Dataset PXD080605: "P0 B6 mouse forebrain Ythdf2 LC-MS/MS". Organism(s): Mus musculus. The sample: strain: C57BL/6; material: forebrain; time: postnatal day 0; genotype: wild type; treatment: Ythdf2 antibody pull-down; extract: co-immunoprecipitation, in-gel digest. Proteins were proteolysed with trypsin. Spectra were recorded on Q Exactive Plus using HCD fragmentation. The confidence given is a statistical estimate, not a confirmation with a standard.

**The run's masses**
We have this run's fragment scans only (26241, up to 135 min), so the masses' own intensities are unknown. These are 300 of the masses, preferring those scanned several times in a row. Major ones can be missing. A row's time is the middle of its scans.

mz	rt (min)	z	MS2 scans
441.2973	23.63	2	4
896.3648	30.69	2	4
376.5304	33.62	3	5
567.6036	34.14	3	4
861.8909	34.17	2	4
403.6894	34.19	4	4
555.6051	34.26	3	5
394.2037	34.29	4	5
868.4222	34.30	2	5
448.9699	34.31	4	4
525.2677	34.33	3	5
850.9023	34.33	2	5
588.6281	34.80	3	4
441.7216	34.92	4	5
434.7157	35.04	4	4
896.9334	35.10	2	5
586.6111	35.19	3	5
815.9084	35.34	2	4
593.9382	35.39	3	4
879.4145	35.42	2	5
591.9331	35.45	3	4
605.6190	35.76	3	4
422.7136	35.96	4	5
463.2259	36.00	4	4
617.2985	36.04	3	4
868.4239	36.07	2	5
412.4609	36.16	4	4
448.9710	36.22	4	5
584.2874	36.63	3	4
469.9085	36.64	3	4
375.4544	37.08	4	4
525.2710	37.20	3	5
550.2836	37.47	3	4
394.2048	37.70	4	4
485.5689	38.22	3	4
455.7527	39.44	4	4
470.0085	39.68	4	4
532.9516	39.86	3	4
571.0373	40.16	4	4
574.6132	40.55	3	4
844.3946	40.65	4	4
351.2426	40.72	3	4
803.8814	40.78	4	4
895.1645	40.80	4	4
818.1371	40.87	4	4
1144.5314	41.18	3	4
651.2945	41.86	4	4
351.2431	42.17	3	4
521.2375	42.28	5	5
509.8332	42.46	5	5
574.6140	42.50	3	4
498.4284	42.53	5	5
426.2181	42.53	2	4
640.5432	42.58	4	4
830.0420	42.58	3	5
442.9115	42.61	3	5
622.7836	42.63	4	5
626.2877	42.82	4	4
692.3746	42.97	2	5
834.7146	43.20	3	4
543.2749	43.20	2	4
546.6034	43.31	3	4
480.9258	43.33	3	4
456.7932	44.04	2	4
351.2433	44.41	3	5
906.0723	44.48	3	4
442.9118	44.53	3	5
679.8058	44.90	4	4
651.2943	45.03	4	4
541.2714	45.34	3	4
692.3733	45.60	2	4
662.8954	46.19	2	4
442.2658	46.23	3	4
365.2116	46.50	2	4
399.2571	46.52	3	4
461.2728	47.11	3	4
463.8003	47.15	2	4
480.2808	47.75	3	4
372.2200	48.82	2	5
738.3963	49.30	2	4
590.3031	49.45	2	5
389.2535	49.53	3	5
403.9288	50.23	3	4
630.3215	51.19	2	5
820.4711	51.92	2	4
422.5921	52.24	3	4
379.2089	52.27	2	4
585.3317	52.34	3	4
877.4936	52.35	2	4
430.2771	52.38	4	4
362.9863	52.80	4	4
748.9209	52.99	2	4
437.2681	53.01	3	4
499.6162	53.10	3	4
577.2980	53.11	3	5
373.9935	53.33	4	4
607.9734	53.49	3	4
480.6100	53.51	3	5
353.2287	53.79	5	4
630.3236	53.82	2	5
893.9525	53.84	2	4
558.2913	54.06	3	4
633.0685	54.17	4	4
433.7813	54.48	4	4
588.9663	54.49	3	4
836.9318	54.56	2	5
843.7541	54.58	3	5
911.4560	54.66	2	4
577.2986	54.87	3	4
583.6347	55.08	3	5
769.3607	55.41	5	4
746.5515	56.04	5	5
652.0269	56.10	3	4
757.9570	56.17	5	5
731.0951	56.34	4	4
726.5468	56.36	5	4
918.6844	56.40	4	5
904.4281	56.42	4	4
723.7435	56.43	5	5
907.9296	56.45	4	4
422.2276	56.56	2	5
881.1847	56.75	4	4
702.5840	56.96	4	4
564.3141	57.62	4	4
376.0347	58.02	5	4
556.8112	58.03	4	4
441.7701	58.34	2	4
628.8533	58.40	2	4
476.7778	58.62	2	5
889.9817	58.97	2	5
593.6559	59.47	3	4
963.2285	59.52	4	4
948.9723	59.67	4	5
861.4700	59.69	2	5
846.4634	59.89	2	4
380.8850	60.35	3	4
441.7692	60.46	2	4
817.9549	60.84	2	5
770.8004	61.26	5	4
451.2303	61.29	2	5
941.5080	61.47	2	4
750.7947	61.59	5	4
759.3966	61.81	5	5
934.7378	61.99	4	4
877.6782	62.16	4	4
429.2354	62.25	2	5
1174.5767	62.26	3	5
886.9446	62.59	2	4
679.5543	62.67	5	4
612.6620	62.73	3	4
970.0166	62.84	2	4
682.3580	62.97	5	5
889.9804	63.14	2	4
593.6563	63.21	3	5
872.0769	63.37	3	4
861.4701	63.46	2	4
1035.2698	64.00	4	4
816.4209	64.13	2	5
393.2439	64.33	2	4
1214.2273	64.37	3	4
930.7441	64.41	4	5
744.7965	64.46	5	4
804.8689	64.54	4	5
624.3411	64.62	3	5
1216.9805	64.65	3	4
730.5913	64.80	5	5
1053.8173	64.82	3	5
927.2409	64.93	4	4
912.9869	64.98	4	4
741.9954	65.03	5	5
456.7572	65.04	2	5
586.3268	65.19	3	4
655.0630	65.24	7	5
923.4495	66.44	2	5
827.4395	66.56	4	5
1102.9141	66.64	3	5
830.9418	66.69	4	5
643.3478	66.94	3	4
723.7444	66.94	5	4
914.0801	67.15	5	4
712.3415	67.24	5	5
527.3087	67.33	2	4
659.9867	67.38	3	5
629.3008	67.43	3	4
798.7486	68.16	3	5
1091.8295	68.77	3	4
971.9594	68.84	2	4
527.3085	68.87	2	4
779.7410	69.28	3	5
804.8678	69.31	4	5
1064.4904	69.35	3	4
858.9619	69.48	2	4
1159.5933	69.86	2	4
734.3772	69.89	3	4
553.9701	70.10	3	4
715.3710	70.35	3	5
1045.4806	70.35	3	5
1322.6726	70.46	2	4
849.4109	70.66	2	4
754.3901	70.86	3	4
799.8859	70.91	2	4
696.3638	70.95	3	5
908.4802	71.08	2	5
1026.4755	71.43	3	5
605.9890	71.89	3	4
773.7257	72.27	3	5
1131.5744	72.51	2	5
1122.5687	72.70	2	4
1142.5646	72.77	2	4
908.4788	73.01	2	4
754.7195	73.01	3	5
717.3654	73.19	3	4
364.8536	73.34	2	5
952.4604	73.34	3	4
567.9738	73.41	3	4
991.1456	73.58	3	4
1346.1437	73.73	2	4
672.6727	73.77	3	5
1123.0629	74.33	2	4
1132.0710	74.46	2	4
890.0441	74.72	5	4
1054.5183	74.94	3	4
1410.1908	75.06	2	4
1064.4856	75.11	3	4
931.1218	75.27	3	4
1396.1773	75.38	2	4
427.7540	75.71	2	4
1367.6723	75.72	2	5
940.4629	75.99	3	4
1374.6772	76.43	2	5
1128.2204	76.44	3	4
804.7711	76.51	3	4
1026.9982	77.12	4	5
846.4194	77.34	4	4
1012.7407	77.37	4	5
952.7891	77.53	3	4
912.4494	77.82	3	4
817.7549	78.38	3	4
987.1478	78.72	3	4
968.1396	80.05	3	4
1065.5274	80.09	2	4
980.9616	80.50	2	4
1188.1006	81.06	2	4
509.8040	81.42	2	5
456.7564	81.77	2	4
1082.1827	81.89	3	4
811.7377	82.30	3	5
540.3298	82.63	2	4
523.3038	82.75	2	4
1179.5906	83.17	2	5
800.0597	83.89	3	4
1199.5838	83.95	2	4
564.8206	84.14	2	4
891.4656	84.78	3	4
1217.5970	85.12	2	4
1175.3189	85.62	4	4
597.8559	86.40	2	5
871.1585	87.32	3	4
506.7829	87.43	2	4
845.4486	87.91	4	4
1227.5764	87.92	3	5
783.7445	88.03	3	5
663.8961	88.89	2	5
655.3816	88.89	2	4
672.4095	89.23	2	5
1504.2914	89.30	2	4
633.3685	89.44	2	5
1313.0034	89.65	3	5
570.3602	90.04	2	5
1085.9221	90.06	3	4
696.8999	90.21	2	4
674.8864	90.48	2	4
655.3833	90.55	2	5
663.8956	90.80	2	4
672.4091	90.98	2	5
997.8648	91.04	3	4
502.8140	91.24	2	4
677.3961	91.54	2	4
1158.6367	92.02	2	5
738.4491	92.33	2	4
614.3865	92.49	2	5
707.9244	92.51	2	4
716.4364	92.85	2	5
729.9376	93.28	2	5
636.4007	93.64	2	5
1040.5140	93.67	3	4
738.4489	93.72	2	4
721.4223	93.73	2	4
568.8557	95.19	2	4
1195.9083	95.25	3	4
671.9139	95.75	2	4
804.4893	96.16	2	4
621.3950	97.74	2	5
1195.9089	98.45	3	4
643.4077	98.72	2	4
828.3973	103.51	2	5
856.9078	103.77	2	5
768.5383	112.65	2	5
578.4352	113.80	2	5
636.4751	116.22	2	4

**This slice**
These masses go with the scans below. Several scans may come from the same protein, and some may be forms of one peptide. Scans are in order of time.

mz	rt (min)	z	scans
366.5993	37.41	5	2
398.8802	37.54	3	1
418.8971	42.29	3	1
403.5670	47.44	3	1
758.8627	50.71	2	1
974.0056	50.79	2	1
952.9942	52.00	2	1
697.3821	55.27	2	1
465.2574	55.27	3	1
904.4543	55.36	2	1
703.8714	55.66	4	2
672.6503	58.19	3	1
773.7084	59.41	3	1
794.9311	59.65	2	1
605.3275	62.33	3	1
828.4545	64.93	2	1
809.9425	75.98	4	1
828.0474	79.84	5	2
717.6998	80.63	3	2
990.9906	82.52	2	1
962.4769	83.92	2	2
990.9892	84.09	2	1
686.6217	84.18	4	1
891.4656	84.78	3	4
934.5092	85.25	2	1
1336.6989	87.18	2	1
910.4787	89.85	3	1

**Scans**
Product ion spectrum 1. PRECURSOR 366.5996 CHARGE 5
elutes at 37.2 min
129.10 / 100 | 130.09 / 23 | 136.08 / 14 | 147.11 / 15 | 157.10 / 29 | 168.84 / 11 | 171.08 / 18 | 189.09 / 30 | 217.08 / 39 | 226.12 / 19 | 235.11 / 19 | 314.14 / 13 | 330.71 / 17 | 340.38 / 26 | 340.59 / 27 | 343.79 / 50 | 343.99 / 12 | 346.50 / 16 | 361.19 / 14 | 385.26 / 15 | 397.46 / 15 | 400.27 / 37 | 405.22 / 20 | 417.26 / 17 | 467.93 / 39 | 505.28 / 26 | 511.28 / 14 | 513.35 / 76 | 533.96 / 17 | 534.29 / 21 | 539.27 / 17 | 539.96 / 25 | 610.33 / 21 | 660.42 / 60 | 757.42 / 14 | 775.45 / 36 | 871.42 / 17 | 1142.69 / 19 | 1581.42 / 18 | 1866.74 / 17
Interpreted peaks:
147.11: y1+
400.27: y3+
513.35: y4+
660.42: y5+
330.71: y5++
775.45: y6+
467.93: y11+++
539.96: y13+++
343.79: y14^5
129.10: y1-H2O+
130.09: y1-NH3+
757.42: y6-H2O+
610.33: precursor+++
314.14: int(PSE)
417.26: int(FIR)
Likeliest peptide: GGPSEVRENKDFIRPK
Probability: 90%
Alternative assignments: n/a

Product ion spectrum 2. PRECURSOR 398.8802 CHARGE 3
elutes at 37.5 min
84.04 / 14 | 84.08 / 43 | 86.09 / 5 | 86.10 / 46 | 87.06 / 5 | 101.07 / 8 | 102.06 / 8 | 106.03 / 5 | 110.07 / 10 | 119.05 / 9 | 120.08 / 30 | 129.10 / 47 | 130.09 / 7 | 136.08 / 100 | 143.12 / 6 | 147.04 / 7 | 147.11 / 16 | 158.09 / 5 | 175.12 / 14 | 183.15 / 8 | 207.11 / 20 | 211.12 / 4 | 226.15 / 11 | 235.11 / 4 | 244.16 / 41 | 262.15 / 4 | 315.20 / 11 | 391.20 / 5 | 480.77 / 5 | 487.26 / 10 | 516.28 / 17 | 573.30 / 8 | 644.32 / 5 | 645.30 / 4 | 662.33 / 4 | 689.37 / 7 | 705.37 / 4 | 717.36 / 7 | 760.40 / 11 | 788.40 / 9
Interpreted peaks:
147.11: y1+
244.16: y2+
315.20: y3+
480.77: y9++
516.28: y10++
235.11: b2+
391.20: b3+
662.33: b6+
129.10: y1-H2O+
130.09: y1-NH3+
226.15: y2-H2O+
689.37: y7-H2O+
644.32: b6-H2O+
645.30: b6-NH3+
207.11: a2+
84.08: imm. K-NH3
120.08: imm. F
136.08: imm. Y
Likeliest peptide: YARPSSAFAPK
Probability: 99%
Alternative assignments: n/a

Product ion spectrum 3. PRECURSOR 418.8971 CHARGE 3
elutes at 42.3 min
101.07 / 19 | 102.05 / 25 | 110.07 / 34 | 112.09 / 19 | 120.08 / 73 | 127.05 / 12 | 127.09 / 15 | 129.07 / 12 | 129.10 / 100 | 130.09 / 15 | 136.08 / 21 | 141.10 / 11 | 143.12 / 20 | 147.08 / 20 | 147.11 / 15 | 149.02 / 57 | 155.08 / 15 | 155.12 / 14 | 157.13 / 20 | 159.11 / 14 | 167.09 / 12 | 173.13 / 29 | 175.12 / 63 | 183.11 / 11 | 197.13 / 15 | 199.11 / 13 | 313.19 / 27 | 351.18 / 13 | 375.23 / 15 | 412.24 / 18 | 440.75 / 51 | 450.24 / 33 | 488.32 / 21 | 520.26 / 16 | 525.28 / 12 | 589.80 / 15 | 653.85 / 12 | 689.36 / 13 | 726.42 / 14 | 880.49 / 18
Interpreted peaks:
175.12: y1+
375.23: y3+
488.32: y4+
313.19: y5++
726.42: y6+
412.24: y7++
880.49: y8+
440.75: y8++
147.08: a2+
110.07: imm. H
112.09: imm. R-NH3
Likeliest peptide: SSTVGPTHLLSR
Probability: 99%
Alternative assignments: n/a

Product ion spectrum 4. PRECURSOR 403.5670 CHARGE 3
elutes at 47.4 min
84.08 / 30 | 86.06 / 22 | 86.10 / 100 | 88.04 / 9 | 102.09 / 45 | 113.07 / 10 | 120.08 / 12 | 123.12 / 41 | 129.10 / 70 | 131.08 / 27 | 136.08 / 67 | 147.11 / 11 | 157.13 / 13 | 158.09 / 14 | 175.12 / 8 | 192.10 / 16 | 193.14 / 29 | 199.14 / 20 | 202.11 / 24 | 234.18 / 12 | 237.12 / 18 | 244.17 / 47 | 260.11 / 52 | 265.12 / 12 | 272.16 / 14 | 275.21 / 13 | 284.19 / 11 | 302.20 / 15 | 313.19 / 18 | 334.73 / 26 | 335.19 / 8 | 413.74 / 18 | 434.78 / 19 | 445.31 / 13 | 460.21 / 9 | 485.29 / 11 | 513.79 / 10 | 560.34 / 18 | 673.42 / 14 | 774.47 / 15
Interpreted peaks:
147.11: y1+
275.21: y2+
445.31: y4+
560.34: y5+
673.42: y6+
774.47: y7+
272.16: b2+
129.10: y1-H2O+
131.08: a1+
244.17: a2+
84.08: imm. K-NH3
86.10: imm. L/I
88.04: imm. D
136.08: imm. Y
Likeliest peptide: [Carbamidomethyl]-TIYTIDGLKK
Probability: 60%
Alternative assignments: n/a

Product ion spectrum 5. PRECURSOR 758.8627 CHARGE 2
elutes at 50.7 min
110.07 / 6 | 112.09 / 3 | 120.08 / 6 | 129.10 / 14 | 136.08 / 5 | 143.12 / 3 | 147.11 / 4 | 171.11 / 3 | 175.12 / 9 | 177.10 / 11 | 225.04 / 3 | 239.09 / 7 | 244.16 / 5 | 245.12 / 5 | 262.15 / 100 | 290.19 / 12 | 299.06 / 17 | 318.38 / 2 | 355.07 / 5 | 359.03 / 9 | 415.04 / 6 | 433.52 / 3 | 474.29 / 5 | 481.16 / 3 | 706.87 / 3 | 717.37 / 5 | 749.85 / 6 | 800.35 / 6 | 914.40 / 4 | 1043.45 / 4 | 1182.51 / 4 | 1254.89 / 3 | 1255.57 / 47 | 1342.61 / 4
Interpreted peaks:
175.12: y1+
262.15: y2+
800.35: y6+
914.40: y7+
1043.45: y8+
474.29: b3+
717.37: b5+
1255.57: b9+
1342.61: b10+
245.12: y2-NH3+
1182.51: y9-NH3+
177.10: a1+
290.19: a2+
749.85: precursor-H2O++
112.09: imm. R-NH3
120.08: imm. F
136.08: imm. Y
Likeliest peptide: [Carbamidomethyl]-FLRENPYYDSR
Probability: 65%
Alternative assignments: n/a

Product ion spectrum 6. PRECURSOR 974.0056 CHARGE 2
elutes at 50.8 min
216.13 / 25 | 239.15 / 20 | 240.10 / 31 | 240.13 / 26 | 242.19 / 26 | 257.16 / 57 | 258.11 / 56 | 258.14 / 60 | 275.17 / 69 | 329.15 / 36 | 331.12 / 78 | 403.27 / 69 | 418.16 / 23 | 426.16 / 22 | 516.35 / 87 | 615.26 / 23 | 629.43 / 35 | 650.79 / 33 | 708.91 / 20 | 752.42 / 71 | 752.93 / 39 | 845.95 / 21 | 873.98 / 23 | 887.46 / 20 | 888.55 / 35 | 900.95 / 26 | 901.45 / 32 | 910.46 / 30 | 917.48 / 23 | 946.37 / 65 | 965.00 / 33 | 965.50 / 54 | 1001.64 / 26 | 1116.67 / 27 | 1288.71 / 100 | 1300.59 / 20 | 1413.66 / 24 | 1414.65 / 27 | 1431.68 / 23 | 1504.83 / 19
Interpreted peaks:
275.17: y2+
403.27: y3+
516.35: y4+
629.43: y5+
888.55: y8+
1001.64: y9+
1116.67: y10+
1288.71: y12+
708.91: y13++
752.42: y14++
917.48: y18++
258.11: b3+
329.15: b4+
946.37: b10+
900.95: b18++
257.16: y2-H2O+
258.14: y2-NH3+
240.10: b3-H2O+
426.16: b5-H2O+
615.26: b13-H2O++
650.79: b14-H2O++
965.00: precursor-H2O++
965.50: precursor-NH3++
216.13: int(SK)
242.19: int(LK)
331.12: int(SGAD)
901.45: b18++ M+1
Likeliest peptide: [Acetyl]-ASGADSKGDDLSTAILKQK
Probability: 99%
Alternative assignments: n/a

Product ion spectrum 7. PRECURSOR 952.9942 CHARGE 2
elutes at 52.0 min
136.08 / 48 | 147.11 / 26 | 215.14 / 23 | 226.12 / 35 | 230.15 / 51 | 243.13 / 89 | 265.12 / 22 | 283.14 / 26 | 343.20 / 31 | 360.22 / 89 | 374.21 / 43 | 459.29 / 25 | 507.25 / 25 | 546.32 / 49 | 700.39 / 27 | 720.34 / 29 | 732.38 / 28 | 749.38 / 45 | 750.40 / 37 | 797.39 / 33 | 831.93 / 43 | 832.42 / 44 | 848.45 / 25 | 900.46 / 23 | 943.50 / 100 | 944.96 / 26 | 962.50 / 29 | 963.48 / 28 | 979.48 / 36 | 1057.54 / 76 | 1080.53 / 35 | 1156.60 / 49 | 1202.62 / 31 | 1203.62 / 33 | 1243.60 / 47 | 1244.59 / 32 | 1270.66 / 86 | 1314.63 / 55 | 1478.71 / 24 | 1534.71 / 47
Interpreted peaks:
147.11: y1+
360.22: y3+
459.29: y4+
546.32: y5+
943.50: y8+
1057.54: y9+
1156.60: y10+
1270.66: y11+
750.40: y13++
831.93: y14++
243.13: b2+
507.25: b4+
749.38: b6+
848.45: b7+
962.50: b8+
343.20: y3-NH3+
215.14: a2+
230.15: int(TK)
265.12: int(YT)
136.08: imm. Y
Likeliest peptide: LEYTKNVNPNWSVNVK
Probability: 99%
Alternative assignments: n/a

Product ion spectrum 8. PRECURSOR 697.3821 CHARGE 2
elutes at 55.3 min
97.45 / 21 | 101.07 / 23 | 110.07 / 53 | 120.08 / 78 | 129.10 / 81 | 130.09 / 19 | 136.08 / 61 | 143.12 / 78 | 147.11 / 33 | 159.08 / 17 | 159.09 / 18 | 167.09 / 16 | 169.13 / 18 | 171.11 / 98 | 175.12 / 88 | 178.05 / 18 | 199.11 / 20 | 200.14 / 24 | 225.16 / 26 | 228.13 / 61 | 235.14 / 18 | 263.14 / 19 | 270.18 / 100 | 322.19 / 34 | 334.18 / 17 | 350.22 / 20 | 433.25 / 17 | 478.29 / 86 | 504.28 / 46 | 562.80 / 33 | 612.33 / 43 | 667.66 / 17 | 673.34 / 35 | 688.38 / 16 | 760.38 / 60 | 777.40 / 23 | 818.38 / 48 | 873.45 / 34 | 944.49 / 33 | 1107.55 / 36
Interpreted peaks:
175.12: y1+
322.19: y2+
478.29: y3+
777.40: y6+
562.80: y9++
612.33: y10++
171.11: b2+
270.18: b3+
433.25: b4+
504.28: b5+
673.34: y5-NH3+
760.38: y6-NH3+
873.45: y7-NH3+
944.49: y8-NH3+
1107.55: y9-NH3+
143.12: a2+
688.38: precursor-H2O++
235.14: int(VY-CO)
263.14: int(VY)
334.18: int(VYA)
120.08: imm. F
136.08: imm. Y
Likeliest peptide: GIVYAISPDRFR
Probability: 99%
Alternative assignments: n/a

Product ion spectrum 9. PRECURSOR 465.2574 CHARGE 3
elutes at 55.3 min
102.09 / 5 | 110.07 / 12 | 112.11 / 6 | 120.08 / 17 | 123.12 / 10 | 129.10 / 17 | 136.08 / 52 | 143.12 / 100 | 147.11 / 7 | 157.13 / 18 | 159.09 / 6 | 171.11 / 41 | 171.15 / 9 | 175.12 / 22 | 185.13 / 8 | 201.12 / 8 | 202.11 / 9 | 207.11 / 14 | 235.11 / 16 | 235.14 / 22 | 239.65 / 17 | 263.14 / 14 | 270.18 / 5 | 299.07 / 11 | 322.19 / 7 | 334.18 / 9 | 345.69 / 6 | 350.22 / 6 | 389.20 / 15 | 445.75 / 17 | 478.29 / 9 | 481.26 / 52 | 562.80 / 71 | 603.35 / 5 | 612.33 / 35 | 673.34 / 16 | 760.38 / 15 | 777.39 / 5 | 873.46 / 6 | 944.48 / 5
Same neutral mass as scan 8, at another charge and at about the same time. The peaks in common include that scan's b2+, b3+, y1+, y2+, y3+, y6+, y9++ and y10++.
Interpreted peaks:
175.12: y1+
322.19: y2+
478.29: y3+
239.65: y3++
345.69: y5++
777.39: y6+
389.20: y6++
445.75: y7++
481.26: y8++
562.80: y9++
612.33: y10++
171.11: b2+
270.18: b3+
673.34: y5-NH3+
760.38: y6-NH3+
873.46: y7-NH3+
143.12: a2+
157.13: int(AI-CO)
185.13: int(AI)
201.12: int(IS)
207.11: int(YA-CO)
235.11: int(YA)
235.14: int(VY-CO)
263.14: int(VY)
334.18: int(VYA)
120.08: imm. F
136.08: imm. Y
Likeliest peptide: GIVYAISPDRFR
Probability: 99%
Alternative assignments: n/a

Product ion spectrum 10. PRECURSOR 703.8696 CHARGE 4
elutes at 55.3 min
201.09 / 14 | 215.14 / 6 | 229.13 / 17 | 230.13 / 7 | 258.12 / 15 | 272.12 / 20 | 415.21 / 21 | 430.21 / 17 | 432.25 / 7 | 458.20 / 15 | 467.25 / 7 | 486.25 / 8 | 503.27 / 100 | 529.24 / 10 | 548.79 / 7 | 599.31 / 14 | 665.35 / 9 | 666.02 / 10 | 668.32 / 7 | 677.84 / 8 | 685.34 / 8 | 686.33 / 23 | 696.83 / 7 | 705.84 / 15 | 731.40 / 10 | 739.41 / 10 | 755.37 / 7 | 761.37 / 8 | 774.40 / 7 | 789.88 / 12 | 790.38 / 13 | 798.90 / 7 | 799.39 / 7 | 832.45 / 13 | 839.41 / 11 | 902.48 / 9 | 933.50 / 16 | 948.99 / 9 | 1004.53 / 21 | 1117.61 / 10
Interpreted peaks:
432.25: y3+
731.40: y6+
832.45: y7+
933.50: y8+
467.25: y8++
1004.53: y9+
1117.61: y10+
839.41: b7+
705.84: b14++
755.37: b15++
798.90: b16++
668.32: b13-H2O++
696.83: b14-H2O++
789.88: b16-H2O++
790.38: b16-NH3++
272.12: int(PSS)
799.39: b16++ M+1
Likeliest peptide: [Carbamidomethyl]-HFNTGPKPSSTAAGVSVIATTALDKER
Probability: 20%
Alternative assignments: H[Carbamidomethyl]FNTGPKPSSTAAGVSVIATTALDKER (prob. 10%)
These differ only in where the modification sits.

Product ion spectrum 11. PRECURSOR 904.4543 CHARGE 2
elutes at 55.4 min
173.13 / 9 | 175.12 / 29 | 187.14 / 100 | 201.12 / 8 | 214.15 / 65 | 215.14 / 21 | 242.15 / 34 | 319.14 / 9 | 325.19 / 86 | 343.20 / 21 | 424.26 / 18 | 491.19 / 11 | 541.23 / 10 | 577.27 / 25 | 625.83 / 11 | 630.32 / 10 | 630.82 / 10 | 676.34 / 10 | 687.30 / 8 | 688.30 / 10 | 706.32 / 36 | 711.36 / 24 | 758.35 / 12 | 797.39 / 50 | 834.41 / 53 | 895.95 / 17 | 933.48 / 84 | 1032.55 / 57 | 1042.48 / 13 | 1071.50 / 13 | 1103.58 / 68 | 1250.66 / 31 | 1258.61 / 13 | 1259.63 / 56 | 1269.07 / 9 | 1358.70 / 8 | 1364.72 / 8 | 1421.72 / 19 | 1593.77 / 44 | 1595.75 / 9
Interpreted peaks:
175.12: y1+
577.27: y4+
706.32: y5+
834.41: y6+
933.48: y7+
1032.55: y8+
1103.58: y9+
1250.66: y10+
625.83: y10++
1421.72: y12+
711.36: y12++
1593.77: y14+
797.39: y14++
215.14: b2+
541.23: b6-NH3+
687.30: b7-H2O+
758.35: b8-H2O+
187.14: a2+
319.14: int(GNF)
Likeliest peptide: TIGDGNFAVVKEC[Carbamidomethyl]IER
Probability: 99%
Alternative assignments: n/a

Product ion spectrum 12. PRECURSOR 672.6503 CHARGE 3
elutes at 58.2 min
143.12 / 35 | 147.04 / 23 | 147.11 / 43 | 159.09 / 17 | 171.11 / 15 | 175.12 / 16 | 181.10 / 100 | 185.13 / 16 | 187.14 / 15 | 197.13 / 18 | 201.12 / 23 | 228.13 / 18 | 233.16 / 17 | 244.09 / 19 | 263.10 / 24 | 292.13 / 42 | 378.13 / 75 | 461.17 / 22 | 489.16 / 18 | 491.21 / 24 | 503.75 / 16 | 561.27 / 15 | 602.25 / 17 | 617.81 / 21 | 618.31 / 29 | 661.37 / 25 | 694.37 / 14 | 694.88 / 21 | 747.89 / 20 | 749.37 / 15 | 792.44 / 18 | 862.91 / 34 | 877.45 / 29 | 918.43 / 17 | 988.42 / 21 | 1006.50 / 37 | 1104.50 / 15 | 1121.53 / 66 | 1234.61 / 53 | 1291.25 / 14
Interpreted peaks:
147.11: y1+
877.45: y7+
1006.50: y8+
503.75: y8++
1121.53: y9+
561.27: y9++
1234.61: y10+
617.81: y10++
747.89: y12++
862.91: y14++
292.13: b2+
1104.50: y9-NH3+
918.43: y15-NH3++
244.09: int(QD)
263.10: int(DF)
378.13: int(DDF)
491.21: int(DDFL)
Likeliest peptide: YQDDFLLDESEC[Carbamidomethyl]RVVK
Probability: 99%
Alternative assignments: n/a

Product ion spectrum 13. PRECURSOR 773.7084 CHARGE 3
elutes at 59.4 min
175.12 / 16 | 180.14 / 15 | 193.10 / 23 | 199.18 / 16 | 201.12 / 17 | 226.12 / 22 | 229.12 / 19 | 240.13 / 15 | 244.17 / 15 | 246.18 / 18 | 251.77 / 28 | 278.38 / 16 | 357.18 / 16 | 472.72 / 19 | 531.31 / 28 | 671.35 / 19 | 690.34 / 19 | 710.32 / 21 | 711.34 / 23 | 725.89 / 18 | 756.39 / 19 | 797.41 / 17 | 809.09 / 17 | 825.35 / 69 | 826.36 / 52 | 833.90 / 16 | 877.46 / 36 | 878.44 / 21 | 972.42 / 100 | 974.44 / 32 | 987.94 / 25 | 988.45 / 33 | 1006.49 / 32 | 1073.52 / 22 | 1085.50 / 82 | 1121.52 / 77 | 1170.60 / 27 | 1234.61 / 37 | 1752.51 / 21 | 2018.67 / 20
Compared with scan 12, this peptide measures about 303.17 Da heavier. Recurring here: that scan's y7+, y8+, y9+ and y10+.
Interpreted peaks:
246.18: y2+
877.46: y7+
1006.49: y8+
1121.52: y9+
1234.61: y10+
710.32: b5+
825.35: b6+
972.42: b7+
1085.50: b8+
987.94: b15++
201.12: int(LD-CO)
229.12: int(LD)
988.45: b15++ M+1
Likeliest peptide: FRYQDDFLLDESEC[Carbamidomethyl]RVVK
Probability: 99%
Alternative assignments: n/a

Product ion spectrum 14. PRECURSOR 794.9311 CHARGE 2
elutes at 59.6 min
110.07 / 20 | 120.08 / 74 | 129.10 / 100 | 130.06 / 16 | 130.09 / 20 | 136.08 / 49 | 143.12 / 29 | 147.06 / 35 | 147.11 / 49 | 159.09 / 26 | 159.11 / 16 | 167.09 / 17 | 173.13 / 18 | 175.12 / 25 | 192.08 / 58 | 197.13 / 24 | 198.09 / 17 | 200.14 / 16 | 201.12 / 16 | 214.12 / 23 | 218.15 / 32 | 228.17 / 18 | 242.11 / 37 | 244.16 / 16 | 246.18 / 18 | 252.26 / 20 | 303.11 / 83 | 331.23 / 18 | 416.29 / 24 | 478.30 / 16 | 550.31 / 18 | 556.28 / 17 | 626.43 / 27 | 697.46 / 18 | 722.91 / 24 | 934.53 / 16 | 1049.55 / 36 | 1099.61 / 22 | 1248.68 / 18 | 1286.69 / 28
Interpreted peaks:
147.11: y1+
218.15: y2+
331.23: y3+
478.30: y4+
934.53: y8+
1049.55: y9+
1248.68: y11+
722.91: y13++
242.11: b2+
556.28: b10++
129.10: y1-H2O+
130.09: y1-NH3+
200.14: y2-H2O+
201.12: y2-NH3+
214.12: a2+
120.08: imm. F
Likeliest peptide: [Carbamidomethyl]-SPVAKDVDLEFLAK
Probability: 85%
Alternative assignments: n/a

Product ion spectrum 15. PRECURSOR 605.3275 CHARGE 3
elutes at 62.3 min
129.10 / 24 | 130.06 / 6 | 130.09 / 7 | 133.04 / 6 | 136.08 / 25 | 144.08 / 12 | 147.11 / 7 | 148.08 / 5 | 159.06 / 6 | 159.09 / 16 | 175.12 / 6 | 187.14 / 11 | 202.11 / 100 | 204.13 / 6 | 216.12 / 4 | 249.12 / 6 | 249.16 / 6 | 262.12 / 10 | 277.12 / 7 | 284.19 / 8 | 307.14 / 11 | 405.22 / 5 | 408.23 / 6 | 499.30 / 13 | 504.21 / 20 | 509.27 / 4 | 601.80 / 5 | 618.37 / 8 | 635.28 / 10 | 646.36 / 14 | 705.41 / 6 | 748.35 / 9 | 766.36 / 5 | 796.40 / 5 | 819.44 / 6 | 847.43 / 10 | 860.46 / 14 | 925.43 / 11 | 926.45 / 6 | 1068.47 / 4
Interpreted peaks:
147.11: y1+
635.28: b4+
748.35: b5+
847.43: b6+
129.10: y1-H2O+
130.09: y1-NH3+
646.36: y11-NH3++
819.44: a6+
136.08: imm. Y
Likeliest peptide: [Carbamidomethyl]-RYEEIVKEVSTYIK
Probability: 20%
Alternative assignments: RYEE[Carbamidomethyl]IVKEVSTYIK (prob. 10%); RYE[Carbamidomethyl]EIVKEVSTYIK (prob. 10%)
These differ only in where the modification sits.

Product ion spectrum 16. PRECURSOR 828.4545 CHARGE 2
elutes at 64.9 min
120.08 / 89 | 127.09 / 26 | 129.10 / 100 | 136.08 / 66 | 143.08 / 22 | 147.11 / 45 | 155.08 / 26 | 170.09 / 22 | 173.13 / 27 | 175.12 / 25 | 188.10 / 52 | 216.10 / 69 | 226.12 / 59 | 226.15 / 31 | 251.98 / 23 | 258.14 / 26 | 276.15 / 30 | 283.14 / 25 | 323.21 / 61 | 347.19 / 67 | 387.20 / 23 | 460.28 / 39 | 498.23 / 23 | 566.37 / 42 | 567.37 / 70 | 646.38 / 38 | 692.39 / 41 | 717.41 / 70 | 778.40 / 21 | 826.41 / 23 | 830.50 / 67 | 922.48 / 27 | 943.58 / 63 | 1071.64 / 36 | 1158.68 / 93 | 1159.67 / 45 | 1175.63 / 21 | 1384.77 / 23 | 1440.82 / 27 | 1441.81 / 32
Interpreted peaks:
147.11: y1+
276.15: y2+
347.19: y3+
460.28: y4+
646.38: y6+
717.41: y7+
830.50: y8+
943.58: y9+
1071.64: y10+
1158.68: y11+
692.39: y13++
1440.82: y14+
216.10: b2+
498.23: b5+
826.41: b8+
129.10: y1-H2O+
258.14: y2-H2O+
922.48: b9-NH3+
188.10: a2+
127.09: int(GP-CO)
155.08: int(GP)
226.12: int(PQ)
283.14: int(GPQ)
Likeliest peptide: [Carbamidomethyl]-SAGPQSQLLASVIAEK
Probability: 50%
Alternative assignments: n/a

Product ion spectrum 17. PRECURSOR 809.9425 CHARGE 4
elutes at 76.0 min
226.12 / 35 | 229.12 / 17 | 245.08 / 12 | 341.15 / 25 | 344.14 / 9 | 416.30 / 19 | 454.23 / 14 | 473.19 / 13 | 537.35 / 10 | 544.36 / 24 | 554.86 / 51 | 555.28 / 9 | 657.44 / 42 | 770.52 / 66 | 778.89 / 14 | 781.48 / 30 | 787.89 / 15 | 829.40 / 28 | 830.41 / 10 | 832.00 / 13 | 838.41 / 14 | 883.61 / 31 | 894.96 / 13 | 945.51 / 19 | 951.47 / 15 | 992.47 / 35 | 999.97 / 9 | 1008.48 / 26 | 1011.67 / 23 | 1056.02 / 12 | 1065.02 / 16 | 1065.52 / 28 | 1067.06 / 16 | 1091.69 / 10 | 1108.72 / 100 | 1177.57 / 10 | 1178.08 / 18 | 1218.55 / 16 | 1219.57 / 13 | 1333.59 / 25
Interpreted peaks:
416.30: y3+
544.36: y4+
657.44: y5+
770.52: y6+
883.61: y7+
1011.67: y8+
1177.57: b20++
1178.08: b20++ M+1
Likeliest peptide: LC[Carbamidomethyl]NYLSHHLTISPQSGNFRQLLLQRLK
Probability: 60%
Alternative assignments: n/a

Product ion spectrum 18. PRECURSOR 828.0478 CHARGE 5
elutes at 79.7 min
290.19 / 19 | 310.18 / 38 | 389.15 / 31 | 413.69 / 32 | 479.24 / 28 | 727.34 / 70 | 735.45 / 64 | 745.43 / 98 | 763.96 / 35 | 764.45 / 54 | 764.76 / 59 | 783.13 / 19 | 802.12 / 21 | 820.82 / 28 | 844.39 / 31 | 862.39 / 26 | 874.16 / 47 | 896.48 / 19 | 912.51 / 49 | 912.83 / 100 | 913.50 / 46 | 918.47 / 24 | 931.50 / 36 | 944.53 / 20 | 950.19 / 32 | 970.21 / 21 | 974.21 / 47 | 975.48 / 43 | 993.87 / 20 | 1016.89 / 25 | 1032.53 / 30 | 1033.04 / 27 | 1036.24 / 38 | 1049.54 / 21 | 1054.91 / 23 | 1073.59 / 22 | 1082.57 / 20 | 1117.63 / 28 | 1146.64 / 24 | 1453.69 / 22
Interpreted peaks:
310.18: y2+
735.45: y12++
1117.63: y19++
745.43: y19+++
783.13: y20+++
820.82: y21+++
874.16: y22+++
912.51: y23+++
950.19: y24+++
1016.89: y26+++
862.39: b9+
975.48: b10+
844.39: b9-H2O+
479.24: b10-H2O++
389.15: int(LDC[Carbamidomethyl])
Likeliest peptide: KD[Carbamidomethyl]GSASGTTLLEALDC[Carbamidomethyl]ILPPTRPTDKPLRLPLQDVYK
Probability: 15%
Alternative assignments: [Carbamidomethyl]-KDGSASGTTLLEALDC[Carbamidomethyl]ILPPTRPTDKPLRLPLQDVYK (prob. 10%); K[Carbamidomethyl]DGSASGTTLLEALDC[Carbamidomethyl]ILPPTRPTDKPLRLPLQDVYK (prob. 5%)
These differ only in where the modification sits.

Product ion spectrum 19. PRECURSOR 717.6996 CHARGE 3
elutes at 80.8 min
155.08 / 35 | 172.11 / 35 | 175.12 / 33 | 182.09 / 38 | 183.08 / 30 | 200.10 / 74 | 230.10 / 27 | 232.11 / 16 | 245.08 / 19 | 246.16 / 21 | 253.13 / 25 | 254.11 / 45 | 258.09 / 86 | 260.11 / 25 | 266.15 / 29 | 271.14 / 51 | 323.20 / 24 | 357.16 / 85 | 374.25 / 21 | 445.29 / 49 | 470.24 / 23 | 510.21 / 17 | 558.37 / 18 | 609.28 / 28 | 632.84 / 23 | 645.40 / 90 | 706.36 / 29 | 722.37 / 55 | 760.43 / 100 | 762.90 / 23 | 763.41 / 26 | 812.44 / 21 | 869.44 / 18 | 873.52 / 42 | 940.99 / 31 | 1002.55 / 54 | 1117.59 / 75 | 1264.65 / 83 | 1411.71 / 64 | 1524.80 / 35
Interpreted peaks:
175.12: y1+
246.16: y2+
374.25: y3+
445.29: y4+
558.37: y5+
645.40: y6+
323.20: y6++
760.43: y7+
873.52: y8+
1002.55: y9+
1117.59: y10+
1264.65: y11+
632.84: y11++
1411.71: y12+
706.36: y12++
1524.80: y13+
762.90: y13++
812.44: y14++
940.99: y16++
200.10: b2+
271.14: b3+
182.09: b2-H2O+
183.08: b2-NH3+
253.13: b3-H2O+
254.11: b3-NH3+
510.21: b5-H2O+
609.28: b6-H2O+
722.37: b7-H2O+
869.44: b8-H2O+
172.11: a2+
230.10: int(PC[Carbamidomethyl]-CO)
232.11: int(C[Carbamidomethyl]V-CO)
245.08: int(DE)
258.09: int(PC[Carbamidomethyl])
260.11: int(C[Carbamidomethyl]V)
357.16: int(PC[Carbamidomethyl]V)
470.24: int(PC[Carbamidomethyl]VL)
763.41: y13++ M+1
Likeliest peptide: QAAPC[Carbamidomethyl]VLFFDELDSIAKAR
Probability: 99%
Alternative assignments: n/a

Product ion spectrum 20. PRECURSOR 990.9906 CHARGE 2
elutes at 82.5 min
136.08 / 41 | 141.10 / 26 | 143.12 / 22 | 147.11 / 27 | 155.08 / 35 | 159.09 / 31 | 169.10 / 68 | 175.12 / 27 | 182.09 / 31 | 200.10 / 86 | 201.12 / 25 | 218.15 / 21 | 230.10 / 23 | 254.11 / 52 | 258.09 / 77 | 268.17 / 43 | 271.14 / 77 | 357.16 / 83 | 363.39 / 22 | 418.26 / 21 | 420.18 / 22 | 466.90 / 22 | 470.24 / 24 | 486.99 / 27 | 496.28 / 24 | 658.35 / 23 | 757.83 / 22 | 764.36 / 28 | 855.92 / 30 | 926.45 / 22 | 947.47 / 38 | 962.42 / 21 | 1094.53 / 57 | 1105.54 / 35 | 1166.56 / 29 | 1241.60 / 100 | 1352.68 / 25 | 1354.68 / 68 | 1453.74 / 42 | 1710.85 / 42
Interpreted peaks:
147.11: y1+
218.15: y2+
418.26: y4+
947.47: y8+
1094.53: y9+
1241.60: y10+
1354.68: y11+
1453.74: y12+
1710.85: y14+
855.92: y14++
200.10: b2+
271.14: b3+
201.12: y2-NH3+
182.09: b2-H2O+
254.11: b3-NH3+
141.10: int(AP-CO)
169.10: int(AP)
230.10: int(PC[Carbamidomethyl]-CO)
258.09: int(PC[Carbamidomethyl])
357.16: int(PC[Carbamidomethyl]V)
470.24: int(PC[Carbamidomethyl]VL)
Likeliest peptide: QAAPC[Carbamidomethyl]VLFFDE[Carbamidomethyl]LDSIAK
Probability: 30%
Alternative assignments: QAAPC[Carbamidomethyl]VLFFD[Carbamidomethyl]ELDSIAK (prob. 20%); QAAPC[Carbamidomethyl]VLFFDELD[Carbamidomethyl]SIAK (prob. 20%)
These differ only in where the modification sits.

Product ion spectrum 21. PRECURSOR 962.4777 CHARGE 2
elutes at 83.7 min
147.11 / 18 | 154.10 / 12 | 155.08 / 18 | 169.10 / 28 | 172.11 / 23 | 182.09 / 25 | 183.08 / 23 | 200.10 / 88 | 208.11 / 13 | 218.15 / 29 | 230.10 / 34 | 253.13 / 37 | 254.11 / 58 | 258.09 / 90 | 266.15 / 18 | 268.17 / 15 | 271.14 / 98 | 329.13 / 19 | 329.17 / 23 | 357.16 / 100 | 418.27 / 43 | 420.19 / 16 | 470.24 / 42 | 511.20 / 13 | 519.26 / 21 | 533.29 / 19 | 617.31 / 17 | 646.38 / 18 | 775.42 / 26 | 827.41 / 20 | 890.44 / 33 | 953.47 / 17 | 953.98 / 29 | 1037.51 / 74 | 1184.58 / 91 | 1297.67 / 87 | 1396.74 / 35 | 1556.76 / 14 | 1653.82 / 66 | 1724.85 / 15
Against scan 19, the neutral mass is about 227.14 Da lighter. Recurring here: that scan's b2+ and b3+. Shifted by that mass: scan 19's y3+ to 147.11 (y1+ here), y4+ to 218.15 (y2+ here), y6+ to 418.27 (y4+ here), y7+ to 533.29 (y5+ here), y8+ to 646.38 (y6+ here).
Interpreted peaks:
147.11: y1+
218.15: y2+
418.27: y4+
533.29: y5+
646.38: y6+
775.42: y7+
890.44: y8+
1037.51: y9+
519.26: y9++
1184.58: y10+
1297.67: y11+
1396.74: y12+
1556.76: y13+
1653.82: y14+
827.41: y14++
1724.85: y15+
200.10: b2+
271.14: b3+
182.09: b2-H2O+
183.08: b2-NH3+
253.13: b3-H2O+
254.11: b3-NH3+
511.20: b5-NH3+
172.11: a2+
953.47: precursor-H2O++
953.98: precursor-NH3++
169.10: int(AP)
230.10: int(PC[Carbamidomethyl]-CO)
258.09: int(PC[Carbamidomethyl])
329.13: int(APC[Carbamidomethyl])
357.16: int(PC[Carbamidomethyl]V)
470.24: int(PC[Carbamidomethyl]VL)
617.31: int(PC[Carbamidomethyl]VLF)
Likeliest peptide: QAAPC[Carbamidomethyl]VLFFDELDSIAK
Probability: 99%
Alternative assignments: n/a

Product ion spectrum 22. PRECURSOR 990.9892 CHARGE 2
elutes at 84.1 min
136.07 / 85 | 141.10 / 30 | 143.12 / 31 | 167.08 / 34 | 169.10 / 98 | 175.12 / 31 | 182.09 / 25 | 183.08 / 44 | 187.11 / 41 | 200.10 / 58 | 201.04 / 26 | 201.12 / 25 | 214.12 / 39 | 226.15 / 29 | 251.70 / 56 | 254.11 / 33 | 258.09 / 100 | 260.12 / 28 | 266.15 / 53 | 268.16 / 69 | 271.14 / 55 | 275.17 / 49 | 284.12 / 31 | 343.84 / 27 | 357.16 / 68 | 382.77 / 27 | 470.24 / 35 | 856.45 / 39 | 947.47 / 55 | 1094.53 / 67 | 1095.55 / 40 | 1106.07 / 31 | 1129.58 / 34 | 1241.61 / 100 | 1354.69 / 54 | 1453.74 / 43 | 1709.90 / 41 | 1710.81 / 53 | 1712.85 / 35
Interpreted peaks:
947.47: y8+
1094.53: y9+
1241.61: y10+
1354.69: y11+
1453.74: y12+
1710.81: y14+
200.10: b2+
271.14: b3+
201.12: y2-NH3+
182.09: b2-H2O+
183.08: b2-NH3+
254.11: b3-NH3+
357.16: int(PC[Carbamidomethyl]V)
470.24: int(PC[Carbamidomethyl]VL)
Likeliest peptide: QAAPC[Carbamidomethyl]VLFFDE[Carbamidomethyl]LDSIAK
Probability: 15%
Alternative assignments: QAAPC[Carbamidomethyl]VLFFD[Carbamidomethyl]ELDSIAK (prob. 10%); QAAPC[Carbamidomethyl]VLFFDELD[Carbamidomethyl]SIAK (prob. 10%); QAAPC[Carbamidomethyl]VLFFDELDSIAK[Carbamidomethyl] (prob. 5%)
These differ only in where the modification sits.

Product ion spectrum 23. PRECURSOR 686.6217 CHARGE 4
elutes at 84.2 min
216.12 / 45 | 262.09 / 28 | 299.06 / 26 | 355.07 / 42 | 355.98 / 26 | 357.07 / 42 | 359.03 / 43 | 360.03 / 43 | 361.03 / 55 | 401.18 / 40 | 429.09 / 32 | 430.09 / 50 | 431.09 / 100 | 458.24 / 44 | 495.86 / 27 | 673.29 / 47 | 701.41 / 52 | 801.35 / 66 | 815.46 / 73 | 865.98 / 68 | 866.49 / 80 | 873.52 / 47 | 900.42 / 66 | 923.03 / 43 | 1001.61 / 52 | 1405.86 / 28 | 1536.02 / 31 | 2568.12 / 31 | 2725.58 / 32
Interpreted peaks:
873.52: y8+
1001.61: y9+
701.41: y13++
815.46: y15++
865.98: y16++
673.29: b6+
801.35: b7+
401.18: b7++
900.42: b8+
866.49: y16++ M+1
Likeliest peptide: TAHSFEQVLTDITDAIKLDSGVVKR
Probability: 90%
Alternative assignments: n/a

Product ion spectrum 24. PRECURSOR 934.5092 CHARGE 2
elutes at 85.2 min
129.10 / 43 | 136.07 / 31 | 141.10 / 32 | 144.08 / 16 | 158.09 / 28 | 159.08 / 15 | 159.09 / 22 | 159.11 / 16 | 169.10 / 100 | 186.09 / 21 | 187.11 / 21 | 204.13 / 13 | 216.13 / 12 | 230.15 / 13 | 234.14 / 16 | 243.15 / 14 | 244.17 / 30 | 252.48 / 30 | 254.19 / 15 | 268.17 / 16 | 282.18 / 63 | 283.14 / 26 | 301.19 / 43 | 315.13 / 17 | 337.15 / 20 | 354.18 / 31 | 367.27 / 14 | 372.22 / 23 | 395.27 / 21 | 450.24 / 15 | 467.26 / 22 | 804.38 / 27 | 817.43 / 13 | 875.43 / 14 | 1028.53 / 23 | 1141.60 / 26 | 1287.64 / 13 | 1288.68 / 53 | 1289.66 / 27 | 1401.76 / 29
Interpreted peaks: no ion series assigned
Likeliest peptide: no peptide assigned

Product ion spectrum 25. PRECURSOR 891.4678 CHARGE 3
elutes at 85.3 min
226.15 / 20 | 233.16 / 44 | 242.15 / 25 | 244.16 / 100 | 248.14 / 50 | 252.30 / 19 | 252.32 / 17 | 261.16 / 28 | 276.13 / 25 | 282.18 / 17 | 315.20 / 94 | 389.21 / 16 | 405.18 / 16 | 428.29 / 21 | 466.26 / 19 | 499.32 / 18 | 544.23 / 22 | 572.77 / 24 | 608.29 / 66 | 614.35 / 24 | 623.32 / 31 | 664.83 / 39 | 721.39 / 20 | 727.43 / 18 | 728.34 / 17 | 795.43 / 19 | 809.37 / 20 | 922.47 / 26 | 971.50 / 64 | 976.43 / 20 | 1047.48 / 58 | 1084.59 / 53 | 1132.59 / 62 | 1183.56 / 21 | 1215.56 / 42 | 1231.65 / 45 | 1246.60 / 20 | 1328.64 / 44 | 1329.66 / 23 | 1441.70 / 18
Interpreted peaks:
244.16: y2+
315.20: y3+
428.29: y4+
499.32: y5+
614.35: y6+
727.43: y7+
971.50: y9+
1084.59: y10+
1231.65: y11+
276.13: b2+
405.18: b3+
976.43: b8+
1047.48: b9+
572.77: b10++
1215.56: b11+
608.29: b11++
1328.64: b12+
664.83: b12++
226.15: y2-H2O+
248.14: a2+
233.16: int(IF-CO)
261.16: int(IF)
282.18: int(PAI)
Likeliest peptide: [Carbamidomethyl]-AFEEAEKNAPAIIFIDELDAIAPK
Probability: 60%
Alternative assignments: n/a

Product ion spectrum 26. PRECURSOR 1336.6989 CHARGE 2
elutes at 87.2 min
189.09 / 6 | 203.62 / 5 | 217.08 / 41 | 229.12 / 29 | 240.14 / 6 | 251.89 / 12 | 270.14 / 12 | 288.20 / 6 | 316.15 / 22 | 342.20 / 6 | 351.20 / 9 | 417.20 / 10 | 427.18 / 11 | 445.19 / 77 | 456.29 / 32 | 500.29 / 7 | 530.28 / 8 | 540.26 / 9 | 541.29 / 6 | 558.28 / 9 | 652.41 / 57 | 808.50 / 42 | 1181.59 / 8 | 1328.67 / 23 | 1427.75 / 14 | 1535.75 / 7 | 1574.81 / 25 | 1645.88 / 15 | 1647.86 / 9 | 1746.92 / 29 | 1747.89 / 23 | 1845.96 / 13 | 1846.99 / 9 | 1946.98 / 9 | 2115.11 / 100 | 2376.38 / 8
Interpreted peaks:
288.20: y2+
456.29: y4+
652.41: y6+
808.50: y8+
1181.59: y11+
1328.67: y12+
1427.75: y13+
1574.81: y14+
1645.88: y15+
1746.92: y16+
1845.96: y17+
2115.11: y20+
217.08: b2+
316.15: b3+
445.19: b4+
558.28: b5+
427.18: b4-H2O+
540.26: b5-H2O+
189.09: a2+
417.20: a4+
530.28: a5+
229.12: int(EV)
270.14: int(PAT)
342.20: int(VEI)
541.29: int(PATVTA)
Likeliest peptide: SEVEIPATVTAFVFEEDGVPVPALR
Probability: 99%
Alternative assignments: n/a

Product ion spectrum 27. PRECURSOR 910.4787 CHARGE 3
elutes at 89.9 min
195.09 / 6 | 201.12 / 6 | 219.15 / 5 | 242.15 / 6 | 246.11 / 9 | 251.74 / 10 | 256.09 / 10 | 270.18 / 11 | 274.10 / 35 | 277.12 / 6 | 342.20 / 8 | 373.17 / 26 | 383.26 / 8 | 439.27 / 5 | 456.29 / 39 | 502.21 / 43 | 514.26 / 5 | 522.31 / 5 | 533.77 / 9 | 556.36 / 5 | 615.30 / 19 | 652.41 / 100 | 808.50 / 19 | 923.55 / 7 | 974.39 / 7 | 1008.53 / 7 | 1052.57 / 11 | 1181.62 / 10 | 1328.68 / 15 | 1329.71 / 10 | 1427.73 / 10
Interpreted peaks:
456.29: y4+
652.41: y6+
808.50: y8+
1052.57: y10+
1181.62: y11+
1328.68: y12+
1427.73: y13+
274.10: b2+
373.17: b3+
502.21: b4+
615.30: b5+
439.27: y4-NH3+
256.09: b2-H2O+
246.11: a2+
201.12: int(TV)
277.12: int(FE)
342.20: int(VEI)
Likeliest peptide: [Carbamidomethyl]-SEVEIPATVTAFVFEEDGVPVPALR
Probability: 35%
Alternative assignments: n/a

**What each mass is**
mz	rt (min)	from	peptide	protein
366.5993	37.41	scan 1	GGPSEVRENKDFIRPK	Dclk1
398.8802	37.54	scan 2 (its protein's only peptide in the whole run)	YARPSSAFAPK	Cpeb4 (rests on one peptide)
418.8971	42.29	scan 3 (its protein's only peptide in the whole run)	SSTVGPTHLLSR	Rab11fip2 (rests on one peptide)
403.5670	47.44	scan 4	[Carbamidomethyl]-TIYTIDGLKK (uncertain)	Dclk1, if the peptide is right
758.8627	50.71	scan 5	[Carbamidomethyl]-FLRENPYYDSR (uncertain)	Cltc, if the peptide is right
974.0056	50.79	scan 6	[Acetyl]-ASGADSKGDDLSTAILKQK	Vcp
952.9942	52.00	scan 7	LEYTKNVNPNWSVNVK	Dclk1
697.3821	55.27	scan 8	GIVYAISPDRFR	Dclk1
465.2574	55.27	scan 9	GIVYAISPDRFR	Dclk1
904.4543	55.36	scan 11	TIGDGNFAVVKEC[Carbamidomethyl]IER	Dclk1
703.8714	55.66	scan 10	[Carbamidomethyl]-HFNTGPKPSSTAAGVSVIATTALDKER (only a guess)	Dclk1, if the peptide is right
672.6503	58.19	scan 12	YQDDFLLDESEC[Carbamidomethyl]RVVK	Dclk1
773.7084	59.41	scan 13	FRYQDDFLLDESEC[Carbamidomethyl]RVVK	Dclk1
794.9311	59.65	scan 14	[Carbamidomethyl]-SPVAKDVDLEFLAK	Vcp
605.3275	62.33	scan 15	[Carbamidomethyl]-RYEEIVKEVSTYIK (only a guess)	Eef1a1, if the peptide is right
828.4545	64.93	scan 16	[Carbamidomethyl]-SAGPQSQLLASVIAEK (uncertain)	Add2, if the peptide is right
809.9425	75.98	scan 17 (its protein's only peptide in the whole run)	LC[Carbamidomethyl]NYLSHHLTISPQSGNFRQLLLQRLK (uncertain)	Paip1, if the peptide is right (rests on one peptide)
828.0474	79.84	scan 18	KD[Carbamidomethyl]GSASGTTLLEALDC[Carbamidomethyl]ILPPTRPTDKPLRLPLQDVYK (only a guess)	Eef1a1, if the peptide is right
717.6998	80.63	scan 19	QAAPC[Carbamidomethyl]VLFFDELDSIAKAR	Vcp
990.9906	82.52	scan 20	QAAPC[Carbamidomethyl]VLFFDE[Carbamidomethyl]LDSIAK (only a guess)	Vcp, if the peptide is right
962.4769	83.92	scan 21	QAAPC[Carbamidomethyl]VLFFDELDSIAK	Vcp
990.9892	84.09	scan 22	QAAPC[Carbamidomethyl]VLFFDE[Carbamidomethyl]LDSIAK (only a guess)	Vcp, if the peptide is right
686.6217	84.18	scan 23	TAHSFEQVLTDITDAIKLDSGVVKR	Dclk1
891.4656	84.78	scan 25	[Carbamidomethyl]-AFEEAEKNAPAIIFIDELDAIAPK (uncertain)	Vcp, if the peptide is right
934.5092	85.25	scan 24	no label	-
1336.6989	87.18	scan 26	SEVEIPATVTAFVFEEDGVPVPALR	Add2
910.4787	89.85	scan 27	[Carbamidomethyl]-SEVEIPATVTAFVFEEDGVPVPALR (only a guess)	Add2, if the peptide is right

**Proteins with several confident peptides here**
- Scans 1, 7, 8, 9, 11, 12, 13 and 23: 7 peptides of Serine/threonine-protein kinase DCLK1 (Dclk1, Q9JLM8). These scans cover residues 71-82, 140-155, 171-186, 209-233, 263-280 and 411-426 of its 756 residues. Scans 4 and 10 may belong here too.
- Scans 6, 14, 19 and 21: 4 peptides of Transitional endoplasmic reticulum ATPase (Vcp, Q01853). These scans cover residues 2-20, 568-586 and 664-677 of its 806 residues. Scans 20, 22 and 25 may belong here too.